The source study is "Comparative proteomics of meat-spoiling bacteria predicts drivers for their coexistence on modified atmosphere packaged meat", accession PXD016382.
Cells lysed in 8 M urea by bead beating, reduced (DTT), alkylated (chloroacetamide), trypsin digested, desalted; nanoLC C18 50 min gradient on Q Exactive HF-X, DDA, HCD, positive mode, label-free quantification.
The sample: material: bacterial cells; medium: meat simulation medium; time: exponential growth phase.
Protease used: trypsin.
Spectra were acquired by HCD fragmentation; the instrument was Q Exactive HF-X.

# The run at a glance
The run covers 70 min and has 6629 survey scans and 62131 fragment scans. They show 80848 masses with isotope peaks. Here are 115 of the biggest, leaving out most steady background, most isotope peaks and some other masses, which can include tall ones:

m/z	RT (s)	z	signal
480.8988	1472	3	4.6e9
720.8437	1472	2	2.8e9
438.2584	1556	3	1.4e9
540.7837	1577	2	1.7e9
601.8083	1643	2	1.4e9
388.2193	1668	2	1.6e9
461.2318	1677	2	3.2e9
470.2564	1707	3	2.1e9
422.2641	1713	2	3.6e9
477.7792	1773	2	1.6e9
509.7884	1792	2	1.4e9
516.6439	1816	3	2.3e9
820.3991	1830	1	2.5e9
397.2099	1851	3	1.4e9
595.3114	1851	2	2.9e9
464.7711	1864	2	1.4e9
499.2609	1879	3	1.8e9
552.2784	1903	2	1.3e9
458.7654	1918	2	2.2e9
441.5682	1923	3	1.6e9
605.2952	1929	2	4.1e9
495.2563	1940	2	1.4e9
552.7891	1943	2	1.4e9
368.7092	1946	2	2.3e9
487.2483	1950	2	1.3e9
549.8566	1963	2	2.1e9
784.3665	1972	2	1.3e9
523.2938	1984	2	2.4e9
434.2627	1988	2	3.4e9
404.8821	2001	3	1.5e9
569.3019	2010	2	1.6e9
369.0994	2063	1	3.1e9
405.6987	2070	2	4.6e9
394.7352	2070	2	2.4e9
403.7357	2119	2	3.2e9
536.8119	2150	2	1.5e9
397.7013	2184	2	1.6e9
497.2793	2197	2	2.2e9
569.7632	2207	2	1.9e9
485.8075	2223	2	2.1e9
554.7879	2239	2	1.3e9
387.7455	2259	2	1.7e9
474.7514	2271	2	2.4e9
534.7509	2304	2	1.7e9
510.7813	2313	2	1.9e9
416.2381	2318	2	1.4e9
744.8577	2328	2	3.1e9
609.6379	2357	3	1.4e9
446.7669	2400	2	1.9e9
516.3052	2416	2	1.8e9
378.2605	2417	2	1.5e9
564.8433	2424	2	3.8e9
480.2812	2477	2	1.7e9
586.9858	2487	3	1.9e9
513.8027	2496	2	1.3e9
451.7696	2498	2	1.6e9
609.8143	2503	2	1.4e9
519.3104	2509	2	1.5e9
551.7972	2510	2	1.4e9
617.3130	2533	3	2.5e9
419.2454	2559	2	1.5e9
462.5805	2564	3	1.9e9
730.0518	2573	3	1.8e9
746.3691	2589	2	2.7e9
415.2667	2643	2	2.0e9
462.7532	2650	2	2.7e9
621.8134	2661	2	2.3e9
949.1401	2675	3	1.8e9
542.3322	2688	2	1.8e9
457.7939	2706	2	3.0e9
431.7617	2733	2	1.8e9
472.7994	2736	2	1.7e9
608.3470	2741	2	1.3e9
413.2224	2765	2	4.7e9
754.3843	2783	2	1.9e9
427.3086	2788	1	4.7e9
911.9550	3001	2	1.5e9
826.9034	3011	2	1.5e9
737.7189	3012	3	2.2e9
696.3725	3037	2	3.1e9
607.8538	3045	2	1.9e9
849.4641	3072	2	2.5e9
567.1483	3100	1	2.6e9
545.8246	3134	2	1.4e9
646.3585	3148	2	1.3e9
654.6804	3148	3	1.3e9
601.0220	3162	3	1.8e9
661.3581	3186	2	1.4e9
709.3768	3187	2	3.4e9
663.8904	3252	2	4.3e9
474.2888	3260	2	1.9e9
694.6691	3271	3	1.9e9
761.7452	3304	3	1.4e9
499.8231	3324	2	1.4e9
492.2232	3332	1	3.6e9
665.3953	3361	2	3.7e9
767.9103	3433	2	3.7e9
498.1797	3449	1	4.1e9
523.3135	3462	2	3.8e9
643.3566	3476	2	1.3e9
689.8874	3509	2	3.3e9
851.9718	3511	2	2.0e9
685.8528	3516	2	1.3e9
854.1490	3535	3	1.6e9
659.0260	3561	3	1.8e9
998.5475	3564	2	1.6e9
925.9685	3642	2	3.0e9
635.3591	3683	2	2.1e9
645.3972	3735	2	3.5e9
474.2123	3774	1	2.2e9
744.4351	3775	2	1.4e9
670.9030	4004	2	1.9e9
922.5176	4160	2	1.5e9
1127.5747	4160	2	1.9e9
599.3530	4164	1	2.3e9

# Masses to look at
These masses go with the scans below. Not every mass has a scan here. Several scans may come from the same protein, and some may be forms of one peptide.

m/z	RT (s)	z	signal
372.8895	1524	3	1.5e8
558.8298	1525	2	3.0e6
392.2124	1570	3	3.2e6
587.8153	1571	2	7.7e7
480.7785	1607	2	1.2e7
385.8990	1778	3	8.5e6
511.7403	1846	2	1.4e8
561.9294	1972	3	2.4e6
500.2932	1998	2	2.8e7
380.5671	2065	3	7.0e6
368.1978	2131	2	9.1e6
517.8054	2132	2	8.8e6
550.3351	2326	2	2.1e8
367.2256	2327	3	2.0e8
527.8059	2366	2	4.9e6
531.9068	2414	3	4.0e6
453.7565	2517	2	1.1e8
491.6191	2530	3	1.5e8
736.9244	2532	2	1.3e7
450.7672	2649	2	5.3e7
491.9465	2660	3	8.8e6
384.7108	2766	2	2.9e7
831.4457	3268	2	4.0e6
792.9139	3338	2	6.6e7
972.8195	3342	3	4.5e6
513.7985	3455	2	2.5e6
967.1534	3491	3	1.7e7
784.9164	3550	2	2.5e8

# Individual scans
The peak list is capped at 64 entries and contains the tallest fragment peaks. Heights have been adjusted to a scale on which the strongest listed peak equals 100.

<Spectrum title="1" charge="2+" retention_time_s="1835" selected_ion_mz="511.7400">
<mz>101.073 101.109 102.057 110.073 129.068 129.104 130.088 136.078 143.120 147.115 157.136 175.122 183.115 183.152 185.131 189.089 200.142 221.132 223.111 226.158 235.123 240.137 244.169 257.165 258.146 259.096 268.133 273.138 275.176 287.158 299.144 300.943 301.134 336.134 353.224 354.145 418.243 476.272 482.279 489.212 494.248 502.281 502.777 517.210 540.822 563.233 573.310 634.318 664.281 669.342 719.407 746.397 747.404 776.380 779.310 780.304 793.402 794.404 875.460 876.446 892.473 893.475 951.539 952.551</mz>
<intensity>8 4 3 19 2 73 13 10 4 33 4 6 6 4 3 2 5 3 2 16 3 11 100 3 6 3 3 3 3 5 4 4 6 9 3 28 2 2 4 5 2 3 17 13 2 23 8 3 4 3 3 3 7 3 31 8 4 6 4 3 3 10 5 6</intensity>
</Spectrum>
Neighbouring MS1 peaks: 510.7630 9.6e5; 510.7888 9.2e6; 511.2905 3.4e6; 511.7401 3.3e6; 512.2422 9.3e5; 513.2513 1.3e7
Possible peptides:
1) SEHYFDPK 0.99
Source protein: Ribose-phosphate pyrophosphokinase (prs, A0AAW9JZW1)
Identified fragments: immonium K 101.109 | immonium E 102.057 | immonium H 110.073 | y1-H2O 129.104 | y1-NH3 130.088 | immonium Y 136.078 | y1 147.115 | a2 189.089 | y2-H2O 226.158 | y2 244.169 | int(HY-CO) 273.138 | int(HY) 301.134 | b3-H2O 336.134 | b3 354.145 | a4 489.212 | b4 517.210 | int(HYFD) 563.233 | b5 664.281 | b6 779.310

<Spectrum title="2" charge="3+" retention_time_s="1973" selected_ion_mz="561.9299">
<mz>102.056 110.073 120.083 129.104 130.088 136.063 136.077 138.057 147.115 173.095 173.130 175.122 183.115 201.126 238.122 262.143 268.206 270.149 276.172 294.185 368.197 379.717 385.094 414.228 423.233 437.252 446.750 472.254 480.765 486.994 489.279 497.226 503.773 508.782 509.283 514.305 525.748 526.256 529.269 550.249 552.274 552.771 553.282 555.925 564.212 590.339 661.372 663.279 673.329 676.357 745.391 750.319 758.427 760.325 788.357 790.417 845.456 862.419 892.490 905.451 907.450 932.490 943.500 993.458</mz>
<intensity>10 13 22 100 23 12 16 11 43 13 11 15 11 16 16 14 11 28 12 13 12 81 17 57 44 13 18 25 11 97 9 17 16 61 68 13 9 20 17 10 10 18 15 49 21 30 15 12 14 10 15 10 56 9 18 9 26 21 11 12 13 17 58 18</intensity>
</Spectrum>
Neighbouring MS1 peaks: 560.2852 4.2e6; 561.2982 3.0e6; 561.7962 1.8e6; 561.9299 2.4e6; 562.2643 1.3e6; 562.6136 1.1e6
Possible peptides:
1) EAEHDVSKDFTYDK 0.90
Source protein: DUF5067 domain-containing protein (RAK27_12215, A0AAW9KB41)
Identified fragments: a1 102.056 | immonium H 110.073 | immonium F 120.083 | y1-H2O 129.104 | y1-NH3 130.088 | immonium Y 136.077 | y1 147.115 | a2 173.095 | y2 262.143 | b9-H2O++ 497.226 | y4 526.256 | prec-H2O+++ 555.925 | b5-H2O 564.212 | b6-H2O 663.279 | y5 673.329 | b7-H2O 750.319 | b13-H2O++ 760.325 | y6 788.357

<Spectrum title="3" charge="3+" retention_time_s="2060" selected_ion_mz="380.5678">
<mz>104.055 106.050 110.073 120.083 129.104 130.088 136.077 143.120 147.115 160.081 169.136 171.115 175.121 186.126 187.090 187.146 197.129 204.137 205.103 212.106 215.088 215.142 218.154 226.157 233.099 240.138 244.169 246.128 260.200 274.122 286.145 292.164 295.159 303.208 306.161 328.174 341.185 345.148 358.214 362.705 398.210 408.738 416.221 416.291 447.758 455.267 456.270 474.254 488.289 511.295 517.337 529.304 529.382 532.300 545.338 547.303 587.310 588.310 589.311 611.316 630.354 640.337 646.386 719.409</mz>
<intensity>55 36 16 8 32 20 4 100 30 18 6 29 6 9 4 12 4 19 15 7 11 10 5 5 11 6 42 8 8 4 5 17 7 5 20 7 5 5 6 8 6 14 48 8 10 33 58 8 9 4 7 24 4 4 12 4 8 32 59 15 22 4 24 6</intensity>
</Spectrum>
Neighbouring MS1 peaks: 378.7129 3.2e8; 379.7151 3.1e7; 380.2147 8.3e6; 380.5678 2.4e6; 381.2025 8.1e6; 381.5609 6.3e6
Possible peptides:
1) RVMSHLLGVK 0.99
Source protein: Phosphoenolpyruvate-protein phosphotransferase (ptsP, A0AAW9K5H8)
Identified fragments: immonium M 104.055 | immonium H 110.073 | b2-NH3++ 120.083 | y1-H2O 129.104 | y1-NH3 130.088 | y1 147.115 | y3 303.208 | b5++ 306.161 | b6++ 362.705 | y4 416.291 | b8++ 447.758 | b4 474.254 | b9-H2O++ 488.289 | y5 529.382 | b5 611.316

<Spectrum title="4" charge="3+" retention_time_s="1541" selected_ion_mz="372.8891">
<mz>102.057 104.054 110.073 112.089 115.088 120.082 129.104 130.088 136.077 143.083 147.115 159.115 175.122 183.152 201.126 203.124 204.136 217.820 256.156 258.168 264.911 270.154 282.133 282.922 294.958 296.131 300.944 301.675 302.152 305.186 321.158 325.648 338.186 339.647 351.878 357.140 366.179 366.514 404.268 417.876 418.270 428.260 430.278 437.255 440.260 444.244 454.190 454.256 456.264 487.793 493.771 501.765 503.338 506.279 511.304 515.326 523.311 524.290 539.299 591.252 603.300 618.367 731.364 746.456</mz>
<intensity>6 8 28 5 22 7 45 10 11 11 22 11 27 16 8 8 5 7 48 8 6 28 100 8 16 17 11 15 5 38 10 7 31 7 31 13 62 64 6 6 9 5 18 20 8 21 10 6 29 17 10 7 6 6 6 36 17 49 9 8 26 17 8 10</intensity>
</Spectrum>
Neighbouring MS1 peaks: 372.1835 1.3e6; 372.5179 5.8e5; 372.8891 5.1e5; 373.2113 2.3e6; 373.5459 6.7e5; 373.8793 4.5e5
Possible peptides:
1) AADIKDVTKR 0.90
Source protein: Phosphoenolpyruvate-protein phosphotransferase (ptsP, A0AAW9K5H8)
Identified fragments: immonium R-NH3 112.089 | a2 115.088 | b2 143.083 | y1 175.122 | y3 404.268 | y7++ 430.278 | y8++ 487.793 | y4 503.338 | y9++ 523.311 | y5 618.367 | y6 746.456
Probable second peptide in the scan: LREGM(+15.99)PIGTK (3+, m/z 373.21): y1 147.115 | y3 305.186 | y4 418.270 | b4 456.264 | y5 515.326 | b5 603.300

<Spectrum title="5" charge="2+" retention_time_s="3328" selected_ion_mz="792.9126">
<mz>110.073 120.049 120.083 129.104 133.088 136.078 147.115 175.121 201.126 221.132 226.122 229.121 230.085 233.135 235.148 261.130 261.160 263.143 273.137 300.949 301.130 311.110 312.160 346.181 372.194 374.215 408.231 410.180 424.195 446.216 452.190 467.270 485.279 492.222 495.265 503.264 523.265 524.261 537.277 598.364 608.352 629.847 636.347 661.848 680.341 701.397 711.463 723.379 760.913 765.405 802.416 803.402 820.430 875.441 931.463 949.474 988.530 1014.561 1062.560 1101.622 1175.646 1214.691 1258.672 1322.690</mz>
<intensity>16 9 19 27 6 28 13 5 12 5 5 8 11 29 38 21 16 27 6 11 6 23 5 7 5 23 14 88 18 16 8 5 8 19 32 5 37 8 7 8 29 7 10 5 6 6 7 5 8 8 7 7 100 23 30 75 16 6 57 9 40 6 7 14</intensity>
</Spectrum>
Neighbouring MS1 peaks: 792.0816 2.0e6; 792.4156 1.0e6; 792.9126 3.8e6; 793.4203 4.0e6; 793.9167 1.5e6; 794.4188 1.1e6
Possible peptides:
1) VYM(+15.99)LIEPDLSFNK 0.99
Source protein: Phosphoenolpyruvate-protein phosphotransferase (ptsP, A0AAW9K5H8)
Identified fragments: immonium F 120.083 | y1-H2O 129.104 | immonium Y 136.078 | y1 147.115 | int(LS) 201.126 | int(DL) 229.121 | int(M(+15.99)L-CO) 233.135 | a2 235.148 | int(M(+15.99)L) 261.130 | y2 261.160 | b2 263.143 | int(YM(+15.99)) 311.110 | b3-CH4SO 346.181 | int(M(+15.99)LI) 374.215 | y3 408.231 | b3 410.180 | int(YM(+15.99)L) 424.195 | y4 495.265 | int(M(+15.99)LIE) 503.264 | b4 523.265 | y5 608.352 | y11-CH4SO++ 629.847 | b5 636.347 | y11++ 661.848 | b6-CH4SO 701.397 | y6 723.379 | prec-CH4SO++ 760.913 | b6 765.405 | y7-H2O 802.416 | y7-NH3 803.402 | y7 820.430 | y8-H2O 931.463 | y8 949.474 | y9 1062.560 | y10 1175.646 | y11 1322.690

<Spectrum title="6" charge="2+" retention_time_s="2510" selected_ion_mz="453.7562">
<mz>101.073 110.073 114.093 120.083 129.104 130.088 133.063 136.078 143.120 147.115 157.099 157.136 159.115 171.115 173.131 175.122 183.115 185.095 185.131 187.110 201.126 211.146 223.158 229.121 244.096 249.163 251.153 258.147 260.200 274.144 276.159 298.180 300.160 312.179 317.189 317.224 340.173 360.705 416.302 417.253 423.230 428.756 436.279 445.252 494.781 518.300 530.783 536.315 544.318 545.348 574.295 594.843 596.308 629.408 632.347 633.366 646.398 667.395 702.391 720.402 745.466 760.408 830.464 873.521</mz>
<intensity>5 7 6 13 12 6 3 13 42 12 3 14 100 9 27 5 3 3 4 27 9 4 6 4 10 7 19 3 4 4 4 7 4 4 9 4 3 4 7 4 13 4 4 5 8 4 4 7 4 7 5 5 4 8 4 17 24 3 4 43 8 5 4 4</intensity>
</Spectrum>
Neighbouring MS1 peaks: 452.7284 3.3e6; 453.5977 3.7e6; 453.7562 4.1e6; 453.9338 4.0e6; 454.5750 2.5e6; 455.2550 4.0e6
Possible peptides:
1) SVSPLFEK 0.99
Source protein: Ribose-phosphate pyrophosphokinase (prs, A0AAW9JZW1)
Identified fragments: immonium F 120.083 | y1-H2O 129.104 | y1-NH3 130.088 | y1 147.115 | int(SP-CO) 157.099 | a2 159.115 | int(SP) 185.095 | b2 187.110 | int(PL) 211.146 | y2-H2O 258.147 | b3 274.144 | y2 276.159 | int(SPL) 298.180 | y5++ 317.189 | y6++ 360.705 | y3 423.230 | int(SPLF) 445.252 | y4-H2O 518.300 | y4 536.315 | y5 633.366 | y6-H2O 702.391 | y6 720.402
Probable second peptide in the scan: GLTVDQVTELRK (3+, m/z 453.60): b2 171.115 | y3 416.302 | y4 545.348 | y5 646.398 | y6 745.466 | y7 873.521

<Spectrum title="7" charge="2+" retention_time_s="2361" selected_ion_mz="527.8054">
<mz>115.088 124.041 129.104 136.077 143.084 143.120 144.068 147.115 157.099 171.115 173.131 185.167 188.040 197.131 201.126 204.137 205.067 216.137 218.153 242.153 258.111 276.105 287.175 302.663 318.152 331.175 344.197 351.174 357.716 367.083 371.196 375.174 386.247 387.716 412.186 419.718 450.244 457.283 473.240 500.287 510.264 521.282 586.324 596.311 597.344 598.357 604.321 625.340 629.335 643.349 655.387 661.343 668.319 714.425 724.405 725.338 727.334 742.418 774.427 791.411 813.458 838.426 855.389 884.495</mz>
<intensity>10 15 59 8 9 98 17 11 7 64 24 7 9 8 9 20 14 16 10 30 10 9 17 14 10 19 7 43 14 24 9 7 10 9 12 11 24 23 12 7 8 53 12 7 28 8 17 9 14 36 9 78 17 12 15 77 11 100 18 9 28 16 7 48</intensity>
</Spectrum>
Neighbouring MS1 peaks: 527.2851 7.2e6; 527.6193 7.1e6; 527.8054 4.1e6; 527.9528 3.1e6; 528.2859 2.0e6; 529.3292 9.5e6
Possible peptides:
1) GIAASD(-18.01)GVAIAK 0.75
2) GIAAS(-18.01)DGVAIAK 0.05
The fragments leave the site open.
Source protein: Phosphoenolpyruvate-protein phosphotransferase (ptsP, A0AAW9K5H8)
Identified fragments for the leading candidate: y1-H2O 129.104 | a2 143.120 | y1 147.115 | b2 171.115 | y2-NH3 201.126 | y2 218.153 | b3 242.153 | y7 655.387 | y8-H2O 724.405 | y8 742.418 | y9 813.458 | y10 884.495

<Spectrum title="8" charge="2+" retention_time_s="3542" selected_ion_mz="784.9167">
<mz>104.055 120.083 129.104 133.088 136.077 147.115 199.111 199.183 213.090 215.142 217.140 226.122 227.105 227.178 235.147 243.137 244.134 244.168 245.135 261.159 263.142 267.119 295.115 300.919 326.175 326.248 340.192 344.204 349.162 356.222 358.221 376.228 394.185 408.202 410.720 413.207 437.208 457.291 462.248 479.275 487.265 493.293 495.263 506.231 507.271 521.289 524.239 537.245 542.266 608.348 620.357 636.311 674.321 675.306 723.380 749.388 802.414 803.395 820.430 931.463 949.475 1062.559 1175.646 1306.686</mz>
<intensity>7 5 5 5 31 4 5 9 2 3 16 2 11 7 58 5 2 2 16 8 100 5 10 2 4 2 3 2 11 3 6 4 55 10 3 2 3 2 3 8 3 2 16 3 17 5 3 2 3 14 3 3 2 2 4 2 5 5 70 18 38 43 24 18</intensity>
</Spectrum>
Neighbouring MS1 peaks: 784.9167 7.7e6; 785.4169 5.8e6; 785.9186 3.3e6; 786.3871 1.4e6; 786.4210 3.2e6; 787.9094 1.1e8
Against scan 5, the neutral mass is about 15.99 Da lighter. Recurring here: scan 5's y2, y4, y5, y6, y7, y8, y9 and y10. Moved by the same mass: that scan's b3 to 394.185, b4 to 507.271, b5 to 620.357, y11 to 1306.686.
Possible peptides:
1) VYMLIEPDLSFNK 0.99
Source protein: Phosphoenolpyruvate-protein phosphotransferase (ptsP, A0AAW9K5H8)
Identified fragments: immonium M 104.055 | immonium F 120.083 | y1-H2O 129.104 | immonium Y 136.077 | y1 147.115 | int(EP-CO) 199.111 | int(LI-CO) 199.183 | int(PD) 213.090 | int(IE-CO) 215.142 | int(EP) 227.105 | int(LI) 227.178 | a2 235.147 | int(IE) 243.137 | y2-NH3 244.134 | b2-H2O 245.135 | y2 261.159 | b2 263.142 | int(YM-CO) 267.119 | int(YM) 295.115 | int(PDL) 326.175 | int(IEP) 340.192 | int(LIE) 356.222 | int(MLI) 358.221 | b3 394.185 | int(YML) 408.202 | y7++ 410.720 | int(PDLS) 413.207 | a4 479.275 | int(MLIE) 487.265 | y4 495.263 | b4 507.271 | int(YMLI) 521.289 | y5 608.348 | b5 620.357 | int(PDLSFN) 674.321 | y6 723.380 | y7-H2O 802.414 | y7 820.430 | y8-H2O 931.463 | y8 949.475 | y9 1062.559 | y10 1175.646 | y11 1306.686

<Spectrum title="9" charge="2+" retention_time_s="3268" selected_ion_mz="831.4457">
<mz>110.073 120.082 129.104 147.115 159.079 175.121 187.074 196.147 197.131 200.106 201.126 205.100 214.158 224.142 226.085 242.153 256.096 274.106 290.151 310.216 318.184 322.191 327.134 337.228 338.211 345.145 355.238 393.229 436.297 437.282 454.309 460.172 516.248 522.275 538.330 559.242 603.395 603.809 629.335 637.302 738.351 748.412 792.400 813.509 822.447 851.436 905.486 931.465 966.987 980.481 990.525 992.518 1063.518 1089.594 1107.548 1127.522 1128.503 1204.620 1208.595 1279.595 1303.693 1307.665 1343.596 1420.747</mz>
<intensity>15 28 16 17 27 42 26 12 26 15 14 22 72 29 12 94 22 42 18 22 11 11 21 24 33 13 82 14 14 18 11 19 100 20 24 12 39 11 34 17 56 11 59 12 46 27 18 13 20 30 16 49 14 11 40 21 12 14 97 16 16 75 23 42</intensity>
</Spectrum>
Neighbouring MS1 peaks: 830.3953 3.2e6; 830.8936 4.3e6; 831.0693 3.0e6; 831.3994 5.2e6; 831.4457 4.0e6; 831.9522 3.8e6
Possible peptides:
1) QLIVTDSIYLPEDR 0.90
Source protein: Ribose-phosphate pyrophosphokinase (prs, A0AAW9JZW1)
Identified fragments: y1 175.121 | int(VT) 201.126 | a2 214.158 | b2-H2O 224.142 | b2 242.153 | y2 290.151 | b3-H2O 337.228 | b3-NH3 338.211 | b3 355.238 | b4-H2O 436.297 | b4-NH3 437.282 | b4 454.309 | y4 516.248 | b5-NH3 538.330 | y5 629.335 | y6 792.400 | prec-H2O++ 822.447 | y7 905.486 | y8 992.518 | y9 1107.548 | y10 1208.595 | y11 1307.665 | y12 1420.747
Probable second peptide in the scan: FGISEM(+15.99)EITDEAFR (2+, m/z 830.89): b2 205.100 | b3 318.184 | y2 322.191 | y3 393.229 | y4 522.275 | y5 637.302 | y6 738.351 | y7 851.436 | y8 980.481 | y9 1127.522 | y11 1343.596

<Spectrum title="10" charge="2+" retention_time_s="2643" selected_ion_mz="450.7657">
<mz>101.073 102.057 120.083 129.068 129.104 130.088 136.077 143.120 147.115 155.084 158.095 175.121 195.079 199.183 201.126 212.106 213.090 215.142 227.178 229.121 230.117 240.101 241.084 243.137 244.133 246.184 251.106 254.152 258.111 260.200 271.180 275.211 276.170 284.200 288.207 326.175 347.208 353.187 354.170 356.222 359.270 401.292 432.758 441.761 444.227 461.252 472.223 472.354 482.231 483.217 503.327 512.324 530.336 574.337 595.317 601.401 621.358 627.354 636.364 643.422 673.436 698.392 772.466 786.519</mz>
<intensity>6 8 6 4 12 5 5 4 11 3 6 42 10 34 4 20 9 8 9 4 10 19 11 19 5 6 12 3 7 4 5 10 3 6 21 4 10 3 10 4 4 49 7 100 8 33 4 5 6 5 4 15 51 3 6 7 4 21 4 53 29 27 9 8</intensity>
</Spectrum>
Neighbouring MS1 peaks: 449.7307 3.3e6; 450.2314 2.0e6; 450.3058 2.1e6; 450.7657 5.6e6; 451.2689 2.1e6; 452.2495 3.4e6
Possible peptides:
1) QELELIR 0.99
Source protein: Phosphoenolpyruvate-protein phosphotransferase (ptsP, A0AAW9K5H8)
Identified fragments: a1 101.073 | immonium E 102.057 | y1-NH3 158.095 | y1 175.121 | int(LI-CO) 199.183 | int(EL-CO) 215.142 | int(LI) 227.178 | a2 230.117 | b2-H2O 240.101 | b2-NH3 241.084 | int(EL) 243.137 | b2 258.111 | y2-NH3 271.180 | y2 288.207 | b3-H2O 353.187 | b3-NH3 354.170 | int(LEL) 356.222 | y3 401.292 | prec-H2O++ 441.761 | b4-H2O 482.231 | b4-NH3 483.217 | y4-H2O 512.324 | y4 530.336 | b5-H2O 595.317 | y5 643.422 | y6 772.466

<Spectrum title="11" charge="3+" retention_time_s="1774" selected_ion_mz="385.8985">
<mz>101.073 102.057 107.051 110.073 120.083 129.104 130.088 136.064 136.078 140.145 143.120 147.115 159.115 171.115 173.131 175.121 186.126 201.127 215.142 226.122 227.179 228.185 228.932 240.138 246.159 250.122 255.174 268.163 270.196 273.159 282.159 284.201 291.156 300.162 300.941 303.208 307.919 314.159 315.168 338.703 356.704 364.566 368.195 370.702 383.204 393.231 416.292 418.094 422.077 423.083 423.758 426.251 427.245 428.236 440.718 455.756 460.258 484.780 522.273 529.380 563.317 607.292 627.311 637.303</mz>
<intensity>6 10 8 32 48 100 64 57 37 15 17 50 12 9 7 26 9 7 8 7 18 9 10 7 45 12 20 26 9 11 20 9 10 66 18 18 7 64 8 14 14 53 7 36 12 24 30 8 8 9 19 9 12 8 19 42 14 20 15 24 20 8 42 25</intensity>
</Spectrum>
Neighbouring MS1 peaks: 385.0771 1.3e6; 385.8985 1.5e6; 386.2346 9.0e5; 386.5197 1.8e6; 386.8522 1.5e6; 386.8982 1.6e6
Against scan 3, this peptide measures about 15.99 Da heavier. Shared peaks include that scan's y1, y3, y4 and y5. Moved by the same mass, divided by the ion's charge: scan 3's b5 to 627.311, b5++ to 314.159, b6++ to 370.702, b8++ to 455.756.
Possible peptides:
1) RVM(+15.99)SHLLGVK 0.99
Source protein: Phosphoenolpyruvate-protein phosphotransferase (ptsP, A0AAW9K5H8)
Identified fragments: immonium H 110.073 | b2-NH3++ 120.083 | y1-H2O 129.104 | y1-NH3 130.088 | y1 147.115 | a2 228.185 | int(LLG) 284.201 | y3 303.208 | b5++ 314.159 | prec-CH4SO+++ 364.566 | b6++ 370.702 | y4 416.292 | b4-CH4SO 426.251 | b7++ 427.245 | b8++ 455.756 | y5 529.380 | b5-CH4SO 563.317 | b5 627.311

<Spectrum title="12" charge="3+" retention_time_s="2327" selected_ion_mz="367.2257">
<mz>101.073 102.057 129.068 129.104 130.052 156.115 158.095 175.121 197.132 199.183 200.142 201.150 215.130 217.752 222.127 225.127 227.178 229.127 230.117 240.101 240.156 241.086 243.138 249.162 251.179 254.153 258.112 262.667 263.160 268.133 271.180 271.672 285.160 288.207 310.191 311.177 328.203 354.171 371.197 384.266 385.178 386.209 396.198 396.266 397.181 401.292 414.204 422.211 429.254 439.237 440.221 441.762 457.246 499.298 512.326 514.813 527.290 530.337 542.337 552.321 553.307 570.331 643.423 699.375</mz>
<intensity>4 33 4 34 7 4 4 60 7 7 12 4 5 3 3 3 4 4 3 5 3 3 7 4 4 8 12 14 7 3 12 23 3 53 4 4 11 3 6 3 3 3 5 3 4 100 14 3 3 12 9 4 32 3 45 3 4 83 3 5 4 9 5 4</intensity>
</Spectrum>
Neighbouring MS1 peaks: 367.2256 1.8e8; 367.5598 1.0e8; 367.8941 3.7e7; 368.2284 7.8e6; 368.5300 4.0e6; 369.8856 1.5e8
Relative to scan 10, the neutral mass is about 199.14 Da heavier. The peaks in common include scan 10's y1, y2, y3, y4 and y5. Moved by the same mass: that scan's b2 to 457.246 (b4 here).
Possible peptides:
1) AKQELELIR 0.99
Source protein: Phosphoenolpyruvate-protein phosphotransferase (ptsP, A0AAW9K5H8)
Identified fragments: immonium Q 101.073 | immonium E 102.057 | y1-NH3 158.095 | y1 175.121 | int(LI-CO) 199.183 | b2 200.142 | y3++ 201.150 | int(EL-H2O) 225.127 | int(LI) 227.178 | b4++ 229.127 | int(QE-CO) 230.117 | int(QE-H2O) 240.101 | int(EL) 243.138 | int(QE) 258.112 | y2-NH3 271.180 | y2 288.207 | b3-H2O 310.191 | b3-NH3 311.177 | b3 328.203 | int(QEL) 371.197 | y3-NH3 384.266 | int(KQE) 386.209 | y3 401.292 | a4 429.254 | b4-H2O 439.237 | b4-NH3 440.221 | y7-H2O++ 441.762 | b4 457.246 | y4-H2O 512.326 | y8++ 514.813 | y4 530.337 | a5 542.337 | b5-H2O 552.321 | b5-NH3 553.307 | b5 570.331 | y5 643.423 | b6 699.375

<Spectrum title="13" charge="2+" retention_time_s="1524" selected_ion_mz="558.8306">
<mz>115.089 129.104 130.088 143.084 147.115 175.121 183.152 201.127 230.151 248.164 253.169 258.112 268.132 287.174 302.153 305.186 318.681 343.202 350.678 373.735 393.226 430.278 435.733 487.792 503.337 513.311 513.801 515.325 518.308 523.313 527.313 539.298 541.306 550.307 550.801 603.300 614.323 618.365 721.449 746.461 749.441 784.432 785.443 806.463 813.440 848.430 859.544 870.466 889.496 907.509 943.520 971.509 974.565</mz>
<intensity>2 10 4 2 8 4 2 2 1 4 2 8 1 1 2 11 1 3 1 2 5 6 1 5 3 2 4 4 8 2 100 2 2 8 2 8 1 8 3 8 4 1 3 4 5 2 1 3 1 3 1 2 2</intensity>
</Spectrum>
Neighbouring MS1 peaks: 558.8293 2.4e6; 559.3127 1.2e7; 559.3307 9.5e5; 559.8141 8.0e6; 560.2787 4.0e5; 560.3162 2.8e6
Same neutral mass as scan 4, in a different charge state and at about the same time. Recurring here: scan 4's b2, y1, y4, y5, y6, y7++, y8++ and y9++.
Possible peptides:
1) AADIKDVTKR 0.99
Source protein: Phosphoenolpyruvate-protein phosphotransferase (ptsP, A0AAW9K5H8)
Identified fragments: a2 115.089 | b2 143.084 | y1 175.121 | b3 258.112 | int(KDV) 343.202 | y6++ 373.735 | y7++ 430.278 | y8++ 487.792 | y4 503.337 | y9++ 523.313 | b6 614.323 | y5 618.365 | y6 746.461 | y7 859.544

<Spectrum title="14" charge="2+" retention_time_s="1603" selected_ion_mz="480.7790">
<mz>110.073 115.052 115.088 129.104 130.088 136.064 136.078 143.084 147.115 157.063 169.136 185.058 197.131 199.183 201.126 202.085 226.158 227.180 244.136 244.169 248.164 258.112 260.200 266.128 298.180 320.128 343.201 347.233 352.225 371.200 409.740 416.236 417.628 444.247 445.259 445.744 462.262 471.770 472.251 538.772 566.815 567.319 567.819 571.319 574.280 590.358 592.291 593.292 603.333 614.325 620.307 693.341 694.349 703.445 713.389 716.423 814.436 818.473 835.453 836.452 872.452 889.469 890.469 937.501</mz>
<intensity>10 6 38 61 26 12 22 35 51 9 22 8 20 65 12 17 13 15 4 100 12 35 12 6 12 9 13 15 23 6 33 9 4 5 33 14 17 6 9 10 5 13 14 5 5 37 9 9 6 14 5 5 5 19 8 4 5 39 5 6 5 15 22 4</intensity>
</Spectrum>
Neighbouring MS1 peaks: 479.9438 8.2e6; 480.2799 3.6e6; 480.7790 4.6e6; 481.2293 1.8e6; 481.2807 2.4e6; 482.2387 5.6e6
Compared with scan 4, this peptide measures about 156.10 Da lighter. Shared peaks include scan 4's b2. Moved by the same mass, divided by the ion's charge: scan 4's y3 to 248.164 (y2 here), y4 to 347.233 (y3 here), y5 to 462.262 (y4 here), y6 to 590.358 (y5 here), y7++ to 352.225 (y6++ here).
Possible peptides:
1) AADIKDVTK 0.99
Source protein: Phosphoenolpyruvate-protein phosphotransferase (ptsP, A0AAW9K5H8)
Identified fragments: a2 115.088 | y1-H2O 129.104 | y1-NH3 130.088 | b2 143.084 | y1 147.115 | int(VT) 201.126 | y2 248.164 | b3 258.112 | a4 343.201 | y3 347.233 | y6++ 352.225 | b4 371.200 | y7++ 409.740 | y4-H2O 444.247 | y8++ 445.259 | y4 462.262 | prec-H2O++ 471.770 | y5 590.358 | b6 614.325 | y6 703.445 | b7 713.389 | b8 814.436 | y7 818.473

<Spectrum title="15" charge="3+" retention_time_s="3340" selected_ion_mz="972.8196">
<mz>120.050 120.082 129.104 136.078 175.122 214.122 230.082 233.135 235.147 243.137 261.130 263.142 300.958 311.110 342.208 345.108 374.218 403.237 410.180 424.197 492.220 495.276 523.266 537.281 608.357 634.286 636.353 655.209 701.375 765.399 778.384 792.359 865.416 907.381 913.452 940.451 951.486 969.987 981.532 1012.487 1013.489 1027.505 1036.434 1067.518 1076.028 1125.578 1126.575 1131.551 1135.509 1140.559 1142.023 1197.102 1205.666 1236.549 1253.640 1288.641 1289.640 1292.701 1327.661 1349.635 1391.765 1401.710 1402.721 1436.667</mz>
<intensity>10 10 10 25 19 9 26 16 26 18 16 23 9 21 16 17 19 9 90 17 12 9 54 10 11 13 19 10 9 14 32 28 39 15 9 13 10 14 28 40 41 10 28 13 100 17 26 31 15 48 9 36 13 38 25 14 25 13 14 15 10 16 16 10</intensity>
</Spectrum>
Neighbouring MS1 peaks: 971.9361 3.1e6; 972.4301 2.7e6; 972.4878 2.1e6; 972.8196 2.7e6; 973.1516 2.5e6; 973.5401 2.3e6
Possible peptides:
1) VYM(+15.99)LIEPDLSFNKITVEDSASENER picked at isotope +1 0.99
Source protein: Phosphoenolpyruvate-protein phosphotransferase (ptsP, A0AAW9K5H8)
Identified fragments: immonium F 120.082 | immonium Y 136.078 | y1 175.122 | int(M(+15.99)L-CO) 233.135 | a2 235.147 | int(IE) 243.137 | int(M(+15.99)L) 261.130 | b2 263.142 | int(YM(+15.99)) 311.110 | int(M(+15.99)LI) 374.218 | b3 410.180 | int(YM(+15.99)L) 424.197 | b4 523.266 | int(YM(+15.99)LI) 537.281 | a5 608.357 | y5 634.286 | b5 636.353 | b6 765.399 | y7 792.359 | y8 907.381 | y16++ 913.452 | y17++ 969.987 | y18++ 1027.505 | y9 1036.434 | y19-NH3++ 1067.518 | y19++ 1076.028 | y20-H2O++ 1131.551 | y10 1135.509 | y20++ 1140.559 | y21++ 1197.102 | y11 1236.549 | y22++ 1253.640 | y12 1349.635

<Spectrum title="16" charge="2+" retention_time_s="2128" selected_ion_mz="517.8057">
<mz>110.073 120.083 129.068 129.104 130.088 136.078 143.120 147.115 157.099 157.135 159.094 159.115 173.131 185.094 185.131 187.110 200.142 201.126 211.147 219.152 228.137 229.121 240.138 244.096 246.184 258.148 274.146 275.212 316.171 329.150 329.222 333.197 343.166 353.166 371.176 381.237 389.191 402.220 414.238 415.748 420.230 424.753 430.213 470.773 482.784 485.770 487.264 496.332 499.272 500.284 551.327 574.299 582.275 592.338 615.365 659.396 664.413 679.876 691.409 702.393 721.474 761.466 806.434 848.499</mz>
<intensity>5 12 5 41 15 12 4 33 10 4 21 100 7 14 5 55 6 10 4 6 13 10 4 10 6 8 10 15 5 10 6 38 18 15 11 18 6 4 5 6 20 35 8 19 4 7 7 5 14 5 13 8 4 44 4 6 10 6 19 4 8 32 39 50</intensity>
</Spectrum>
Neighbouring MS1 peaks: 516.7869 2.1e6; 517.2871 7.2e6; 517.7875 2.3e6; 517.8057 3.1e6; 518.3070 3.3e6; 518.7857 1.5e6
Compared with scan 6, the neutral mass is about 128.10 Da heavier. The peaks in common include that scan's b2, b3 and y1. Moved by the same mass, divided by the ion's charge: that scan's y3 to 551.327 (y4 here), y4 to 664.413 (y5 here), y5 to 761.466 (y6 here), y5++ to 381.237 (y6++ here), y6 to 848.499 (y7 here).
Possible peptides:
1) SVSPLFEKK 0.95
Source protein: Ribose-phosphate pyrophosphokinase (prs, A0AAW9JZW1)
Identified fragments: immonium F 120.083 | y1-H2O 129.104 | y1-NH3 130.088 | y1 147.115 | int(SP-CO) 157.099 | a2 159.115 | int(SP) 185.094 | b2 187.110 | int(PL) 211.147 | int(EK-H2O) 240.138 | int(EK) 258.148 | b3 274.146 | y2 275.212 | y6++ 381.237 | y7-H2O++ 415.748 | y7++ 424.753 | int(PLFE) 487.264 | y4 551.327 | y5 664.413 | y6 761.466 | y7 848.499

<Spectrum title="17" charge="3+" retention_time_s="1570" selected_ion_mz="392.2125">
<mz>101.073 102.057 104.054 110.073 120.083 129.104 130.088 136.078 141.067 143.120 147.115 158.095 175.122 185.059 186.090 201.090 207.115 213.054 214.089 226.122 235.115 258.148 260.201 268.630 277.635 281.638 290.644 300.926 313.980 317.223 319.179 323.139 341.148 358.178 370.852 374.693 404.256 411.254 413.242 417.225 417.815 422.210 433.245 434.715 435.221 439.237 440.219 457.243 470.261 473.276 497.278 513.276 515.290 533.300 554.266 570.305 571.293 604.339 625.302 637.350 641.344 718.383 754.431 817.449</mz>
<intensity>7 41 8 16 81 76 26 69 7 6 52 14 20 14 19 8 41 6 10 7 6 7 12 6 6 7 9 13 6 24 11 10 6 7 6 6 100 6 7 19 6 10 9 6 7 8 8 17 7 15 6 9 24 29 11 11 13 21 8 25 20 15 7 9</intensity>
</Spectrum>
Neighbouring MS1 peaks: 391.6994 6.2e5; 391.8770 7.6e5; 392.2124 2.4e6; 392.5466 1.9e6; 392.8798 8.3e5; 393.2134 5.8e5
Possible peptides:
1) DNKVNAESGLK 0.99
Source protein: Phosphoenolpyruvate-protein phosphotransferase (ptsP, A0AAW9K5H8)
Identified fragments: immonium E 102.057 | y1-H2O 129.104 | y1-NH3 130.088 | y1 147.115 | b2-NH3 213.054 | y5-H2O++ 258.148 | y2 260.201 | b5-NH3++ 277.635 | y3 317.223 | b3-NH3 341.148 | b3 358.178 | y4 404.256 | b4-H2O 439.237 | b4-NH3 440.219 | b4 457.243 | y9++ 473.276 | y5-H2O 515.290 | y5 533.300 | b5-NH3 554.266 | b5 571.293 | y6 604.339 | b6-NH3 625.302 | y7 718.383 | y8 817.449

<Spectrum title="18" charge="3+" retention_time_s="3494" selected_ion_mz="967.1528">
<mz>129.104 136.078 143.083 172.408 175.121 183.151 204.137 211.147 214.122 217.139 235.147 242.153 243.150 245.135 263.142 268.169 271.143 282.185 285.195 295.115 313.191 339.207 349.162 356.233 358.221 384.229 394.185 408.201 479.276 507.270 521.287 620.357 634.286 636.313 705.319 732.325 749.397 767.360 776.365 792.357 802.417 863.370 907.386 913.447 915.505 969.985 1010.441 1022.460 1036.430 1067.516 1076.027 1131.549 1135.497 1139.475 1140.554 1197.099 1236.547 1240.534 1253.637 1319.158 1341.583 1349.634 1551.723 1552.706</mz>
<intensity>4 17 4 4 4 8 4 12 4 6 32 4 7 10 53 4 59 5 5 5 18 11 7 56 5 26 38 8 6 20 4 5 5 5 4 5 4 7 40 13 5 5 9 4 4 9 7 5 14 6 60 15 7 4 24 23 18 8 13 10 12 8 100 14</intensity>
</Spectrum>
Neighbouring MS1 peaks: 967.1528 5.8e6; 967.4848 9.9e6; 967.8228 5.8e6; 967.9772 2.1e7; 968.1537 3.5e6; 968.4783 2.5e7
Against scan 8, this peptide measures about 1330.62 Da heavier. Recurring here: that scan's b2, b3, b4 and b5. Moved by the same mass, divided by the ion's charge: that scan's y7++ to 1076.027 (y19++ here).
Possible peptides:
1) VYMLIEPDLSFNKITVEDSASENER 0.99
Source protein: Phosphoenolpyruvate-protein phosphotransferase (ptsP, A0AAW9K5H8)
Identified fragments: immonium Y 136.078 | y1 175.121 | a2 235.147 | int(NK) 243.150 | b2-H2O 245.135 | b2 263.142 | int(YM) 295.115 | int(NKI) 356.233 | int(MLI) 358.221 | b3 394.185 | int(YML) 408.201 | a4 479.276 | b4 507.270 | int(YMLI) 521.287 | b5 620.357 | y5 634.286 | y6 705.319 | b6 749.397 | y7 792.357 | y8 907.386 | y16++ 913.447 | y17++ 969.985 | y9 1036.430 | y19-NH3++ 1067.516 | y19++ 1076.027 | y20-H2O++ 1131.549 | y10 1135.497 | y20++ 1140.554 | y21++ 1197.099 | y11 1236.547 | y22++ 1253.637 | y23++ 1319.158 | y12 1349.634
Probable second peptide in the scan: AAAGIPLTTEFMSDYYGK (2+, m/z 967.98): b2 143.083 | y2 204.137 | b3 214.122 | b4 271.143 | b5 384.229 | y6 732.325 | y7 863.370 | y8 1010.441 | y10 1240.534 | y11 1341.583 | y13 1551.723

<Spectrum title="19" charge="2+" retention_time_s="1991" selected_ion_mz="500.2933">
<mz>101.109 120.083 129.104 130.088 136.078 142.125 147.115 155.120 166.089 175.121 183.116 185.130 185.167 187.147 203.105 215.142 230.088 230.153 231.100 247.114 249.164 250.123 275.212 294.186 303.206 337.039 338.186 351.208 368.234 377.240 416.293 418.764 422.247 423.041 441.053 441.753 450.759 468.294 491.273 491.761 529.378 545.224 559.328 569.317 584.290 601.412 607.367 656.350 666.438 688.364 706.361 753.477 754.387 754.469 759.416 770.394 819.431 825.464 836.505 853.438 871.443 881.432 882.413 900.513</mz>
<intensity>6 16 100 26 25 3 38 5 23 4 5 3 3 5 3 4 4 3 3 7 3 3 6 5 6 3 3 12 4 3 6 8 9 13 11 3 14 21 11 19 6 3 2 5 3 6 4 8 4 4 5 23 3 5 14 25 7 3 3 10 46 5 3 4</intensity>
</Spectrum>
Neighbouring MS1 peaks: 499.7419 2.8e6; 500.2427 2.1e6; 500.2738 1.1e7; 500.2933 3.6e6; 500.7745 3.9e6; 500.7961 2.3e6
Compared with scan 11, this peptide measures about 156.10 Da lighter. Recurring here: scan 11's y1, y3, y4 and y5.
Possible peptides:
1) VM(+15.99)SHLLGVK 0.99
Source protein: Phosphoenolpyruvate-protein phosphotransferase (ptsP, A0AAW9K5H8)
Identified fragments: immonium K 101.109 | y1-H2O 129.104 | y1-NH3 130.088 | y1 147.115 | b2-CH4SO 183.116 | b2 247.114 | y3 303.206 | int(SHL) 338.186 | y7-H2O++ 368.234 | y7++ 377.240 | y4 416.293 | y8-H2O++ 441.753 | y8++ 450.759 | prec-CH4SO++ 468.294 | y5 529.378 | b5 584.290 | y6 666.438 | y7 753.477 | y8-CH4SO 836.505 | y8 900.513
Probable second peptide in the scan: KTNSFAGFK (2+, m/z 500.28): b2 230.153 | y2 294.186 | y3 351.208 | y4 422.247 | y5 569.317 | y6 656.350 | b7 706.361 | y7 770.394 | y8 871.443

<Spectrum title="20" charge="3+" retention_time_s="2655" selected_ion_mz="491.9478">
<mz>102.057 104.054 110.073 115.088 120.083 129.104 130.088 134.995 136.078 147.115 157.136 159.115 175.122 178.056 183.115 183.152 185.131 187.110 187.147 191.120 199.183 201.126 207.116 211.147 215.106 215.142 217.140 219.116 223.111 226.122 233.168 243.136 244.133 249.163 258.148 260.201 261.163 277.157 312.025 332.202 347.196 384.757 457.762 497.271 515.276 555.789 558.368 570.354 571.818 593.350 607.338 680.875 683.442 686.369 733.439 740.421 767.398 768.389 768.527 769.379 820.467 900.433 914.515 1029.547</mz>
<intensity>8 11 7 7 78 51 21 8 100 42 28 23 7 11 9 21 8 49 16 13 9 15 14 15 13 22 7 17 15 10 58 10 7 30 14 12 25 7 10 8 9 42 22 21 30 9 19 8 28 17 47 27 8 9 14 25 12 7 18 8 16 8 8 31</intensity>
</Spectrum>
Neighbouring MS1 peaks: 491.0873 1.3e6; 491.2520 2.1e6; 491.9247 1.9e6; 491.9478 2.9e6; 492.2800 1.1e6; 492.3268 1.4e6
Possible peptides:
1) IFALN(+0.98)SNRPLAEK 0.99
Source protein: Ribose-phosphate pyrophosphokinase (prs, A0AAW9JZW1)
Identified fragments: immonium E 102.057 | immonium F 120.083 | y1-H2O 129.104 | y1-NH3 130.088 | y1 147.115 | a2 233.168 | y2-H2O 258.148 | b2 261.163 | b3 332.202 | y3 347.196 | y8++ 457.762 | y9++ 515.276 | y10++ 571.818 | y11++ 607.338 | y12++ 680.875 | y8 914.515 | y9 1029.547

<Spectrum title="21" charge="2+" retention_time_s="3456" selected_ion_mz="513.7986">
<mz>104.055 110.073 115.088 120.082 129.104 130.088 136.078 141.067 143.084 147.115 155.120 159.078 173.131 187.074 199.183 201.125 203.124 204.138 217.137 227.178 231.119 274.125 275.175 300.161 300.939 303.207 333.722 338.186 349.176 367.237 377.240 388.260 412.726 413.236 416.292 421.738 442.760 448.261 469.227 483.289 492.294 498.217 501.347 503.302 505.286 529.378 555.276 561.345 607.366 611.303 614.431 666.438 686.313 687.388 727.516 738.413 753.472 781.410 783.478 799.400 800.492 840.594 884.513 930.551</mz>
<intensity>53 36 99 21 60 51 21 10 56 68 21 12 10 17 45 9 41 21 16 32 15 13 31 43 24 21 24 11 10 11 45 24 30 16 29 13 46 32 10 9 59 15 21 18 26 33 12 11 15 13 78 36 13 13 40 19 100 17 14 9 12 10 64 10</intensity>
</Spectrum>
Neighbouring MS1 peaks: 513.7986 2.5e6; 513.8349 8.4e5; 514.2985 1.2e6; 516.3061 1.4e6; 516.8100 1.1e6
Compared with scan 19, the neutral mass is about 27.01 Da heavier. Recurring here: that scan's y1, y3, y4, y5, y6, y7 and y7++. Moved by the same mass: that scan's b2 to 274.125, b5 to 611.303.
Possible peptides:
1) (+43.01)-VMSHLLGVK 0.85
Source protein: Phosphoenolpyruvate-protein phosphotransferase (ptsP, A0AAW9K5H8)
Identified fragments: immonium M 104.055 | immonium H 110.073 | a1 115.088 | y1-H2O 129.104 | y1-NH3 130.088 | b1 143.084 | y1 147.115 | int(LL-CO) 199.183 | int(LL) 227.178 | b2 274.125 | y3 303.207 | y6++ 333.722 | int(SHL) 338.186 | y7++ 377.240 | y4 416.292 | y8++ 442.760 | int(MSHL) 469.227 | b4 498.217 | prec-NH3++ 505.286 | y5 529.378 | b5 611.303 | y6 666.438 | y7 753.472 | b7 781.410 | y8 884.513

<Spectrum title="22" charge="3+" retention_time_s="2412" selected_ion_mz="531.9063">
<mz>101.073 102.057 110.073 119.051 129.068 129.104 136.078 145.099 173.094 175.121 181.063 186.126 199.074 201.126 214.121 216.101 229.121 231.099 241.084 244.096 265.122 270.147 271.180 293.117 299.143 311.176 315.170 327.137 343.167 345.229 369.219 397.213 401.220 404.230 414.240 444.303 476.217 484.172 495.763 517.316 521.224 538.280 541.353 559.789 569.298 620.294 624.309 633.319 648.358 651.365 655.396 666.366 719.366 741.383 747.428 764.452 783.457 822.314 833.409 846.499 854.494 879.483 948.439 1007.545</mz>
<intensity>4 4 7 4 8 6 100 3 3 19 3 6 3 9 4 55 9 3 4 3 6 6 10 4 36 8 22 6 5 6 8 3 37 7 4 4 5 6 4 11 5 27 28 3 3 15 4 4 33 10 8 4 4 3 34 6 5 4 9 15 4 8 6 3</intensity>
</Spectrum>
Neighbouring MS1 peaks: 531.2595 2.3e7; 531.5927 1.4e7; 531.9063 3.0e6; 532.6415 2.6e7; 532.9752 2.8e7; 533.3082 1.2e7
Possible peptides: unknown

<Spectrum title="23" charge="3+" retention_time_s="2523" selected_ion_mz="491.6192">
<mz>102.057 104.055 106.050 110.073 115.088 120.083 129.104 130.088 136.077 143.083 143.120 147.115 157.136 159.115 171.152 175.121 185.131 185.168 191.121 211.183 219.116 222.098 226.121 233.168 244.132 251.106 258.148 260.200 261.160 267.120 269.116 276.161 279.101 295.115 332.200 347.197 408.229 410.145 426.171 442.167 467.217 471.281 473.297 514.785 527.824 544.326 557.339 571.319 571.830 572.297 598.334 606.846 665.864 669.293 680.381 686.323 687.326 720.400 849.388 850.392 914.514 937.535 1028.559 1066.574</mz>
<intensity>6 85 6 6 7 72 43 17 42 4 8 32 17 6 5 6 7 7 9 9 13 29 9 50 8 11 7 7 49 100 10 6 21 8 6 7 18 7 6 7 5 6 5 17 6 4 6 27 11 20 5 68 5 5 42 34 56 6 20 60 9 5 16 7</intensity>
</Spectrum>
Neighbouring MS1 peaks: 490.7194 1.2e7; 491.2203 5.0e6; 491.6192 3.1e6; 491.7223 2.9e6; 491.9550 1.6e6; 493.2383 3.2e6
Against scan 20, the neutral mass is about 0.99 Da lighter. The peaks in common include scan 20's b2, b3, y1, y3 and y8. Shifted by that mass, divided by the ion's charge: scan 20's y9 to 1028.559, y9++ to 514.785, y10++ to 571.319, y11++ to 606.846, y12++ to 680.381.
Possible peptides:
1) IFALNSNRPLAEK 0.99
Source protein: Ribose-phosphate pyrophosphokinase (prs, A0AAW9JZW1)
Identified fragments: immonium E 102.057 | immonium F 120.083 | y1-H2O 129.104 | y1-NH3 130.088 | y1 147.115 | a2 233.168 | y2-H2O 258.148 | b2 261.160 | y2 276.161 | b3 332.200 | y3 347.197 | y9++ 514.785 | y5 557.339 | y10++ 571.319 | y11-NH3++ 598.334 | y11++ 606.846 | y12++ 680.381 | y8 914.514 | y9 1028.559

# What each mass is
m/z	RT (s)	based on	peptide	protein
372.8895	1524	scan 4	AADIKDVTKR	ptsP
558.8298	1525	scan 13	AADIKDVTKR	ptsP
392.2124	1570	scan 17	DNKVNAESGLK	ptsP
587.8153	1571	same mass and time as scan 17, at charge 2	DNKVNAESGLK	ptsP
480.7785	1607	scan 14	AADIKDVTK	ptsP
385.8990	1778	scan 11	RVM(+15.99)SHLLGVK	ptsP
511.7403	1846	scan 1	SEHYFDPK	prs
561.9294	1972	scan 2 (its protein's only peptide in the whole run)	EAEHDVSKDFTYDK	DUF5067 domain-containing protein (A0AAW9KB41) (rests on one peptide)
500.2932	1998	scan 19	VM(+15.99)SHLLGVK	ptsP
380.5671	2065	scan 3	RVMSHLLGVK	ptsP
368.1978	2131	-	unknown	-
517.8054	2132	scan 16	SVSPLFEKK	prs
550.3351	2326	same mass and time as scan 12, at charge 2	AKQELELIR	ptsP
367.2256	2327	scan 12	AKQELELIR	ptsP
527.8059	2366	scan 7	GIAASD(-18.01)GVAIAK (site uncertain)	ptsP
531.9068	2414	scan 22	unknown	-
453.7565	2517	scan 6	SVSPLFEK	prs
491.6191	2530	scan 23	IFALNSNRPLAEK	prs
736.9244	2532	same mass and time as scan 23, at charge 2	IFALNSNRPLAEK	prs
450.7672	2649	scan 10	QELELIR	ptsP
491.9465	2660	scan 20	IFALN(+0.98)SNRPLAEK	prs
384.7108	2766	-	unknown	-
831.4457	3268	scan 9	QLIVTDSIYLPEDR	prs
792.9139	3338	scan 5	VYM(+15.99)LIEPDLSFNK	ptsP
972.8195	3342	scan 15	VYM(+15.99)LIEPDLSFNKITVEDSASENER picked at isotope +1	ptsP
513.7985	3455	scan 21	(+43.01)-VMSHLLGVK	ptsP
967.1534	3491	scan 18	VYMLIEPDLSFNKITVEDSASENER	ptsP
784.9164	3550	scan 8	VYMLIEPDLSFNK	ptsP

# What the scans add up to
- Scans 1, 6, 9, 16, 20 and 23: 5 peptides of Ribose-phosphate pyrophosphokinase (prs, A0AAW9JZW1). These scans cover residues 2-9, 12-24, 274-287 and 313-321 of its 327 residues.
- Scans 3, 4, 5, 7, 8, 10, 11, 12, 13, 14, 15, 17, 18, 19 and 21: 10 peptides of Phosphoenolpyruvate-protein phosphotransferase (ptsP, A0AAW9K5H8). These scans cover residues 7-43, 51-59, 96-106 and 129-147 of its 573 residues.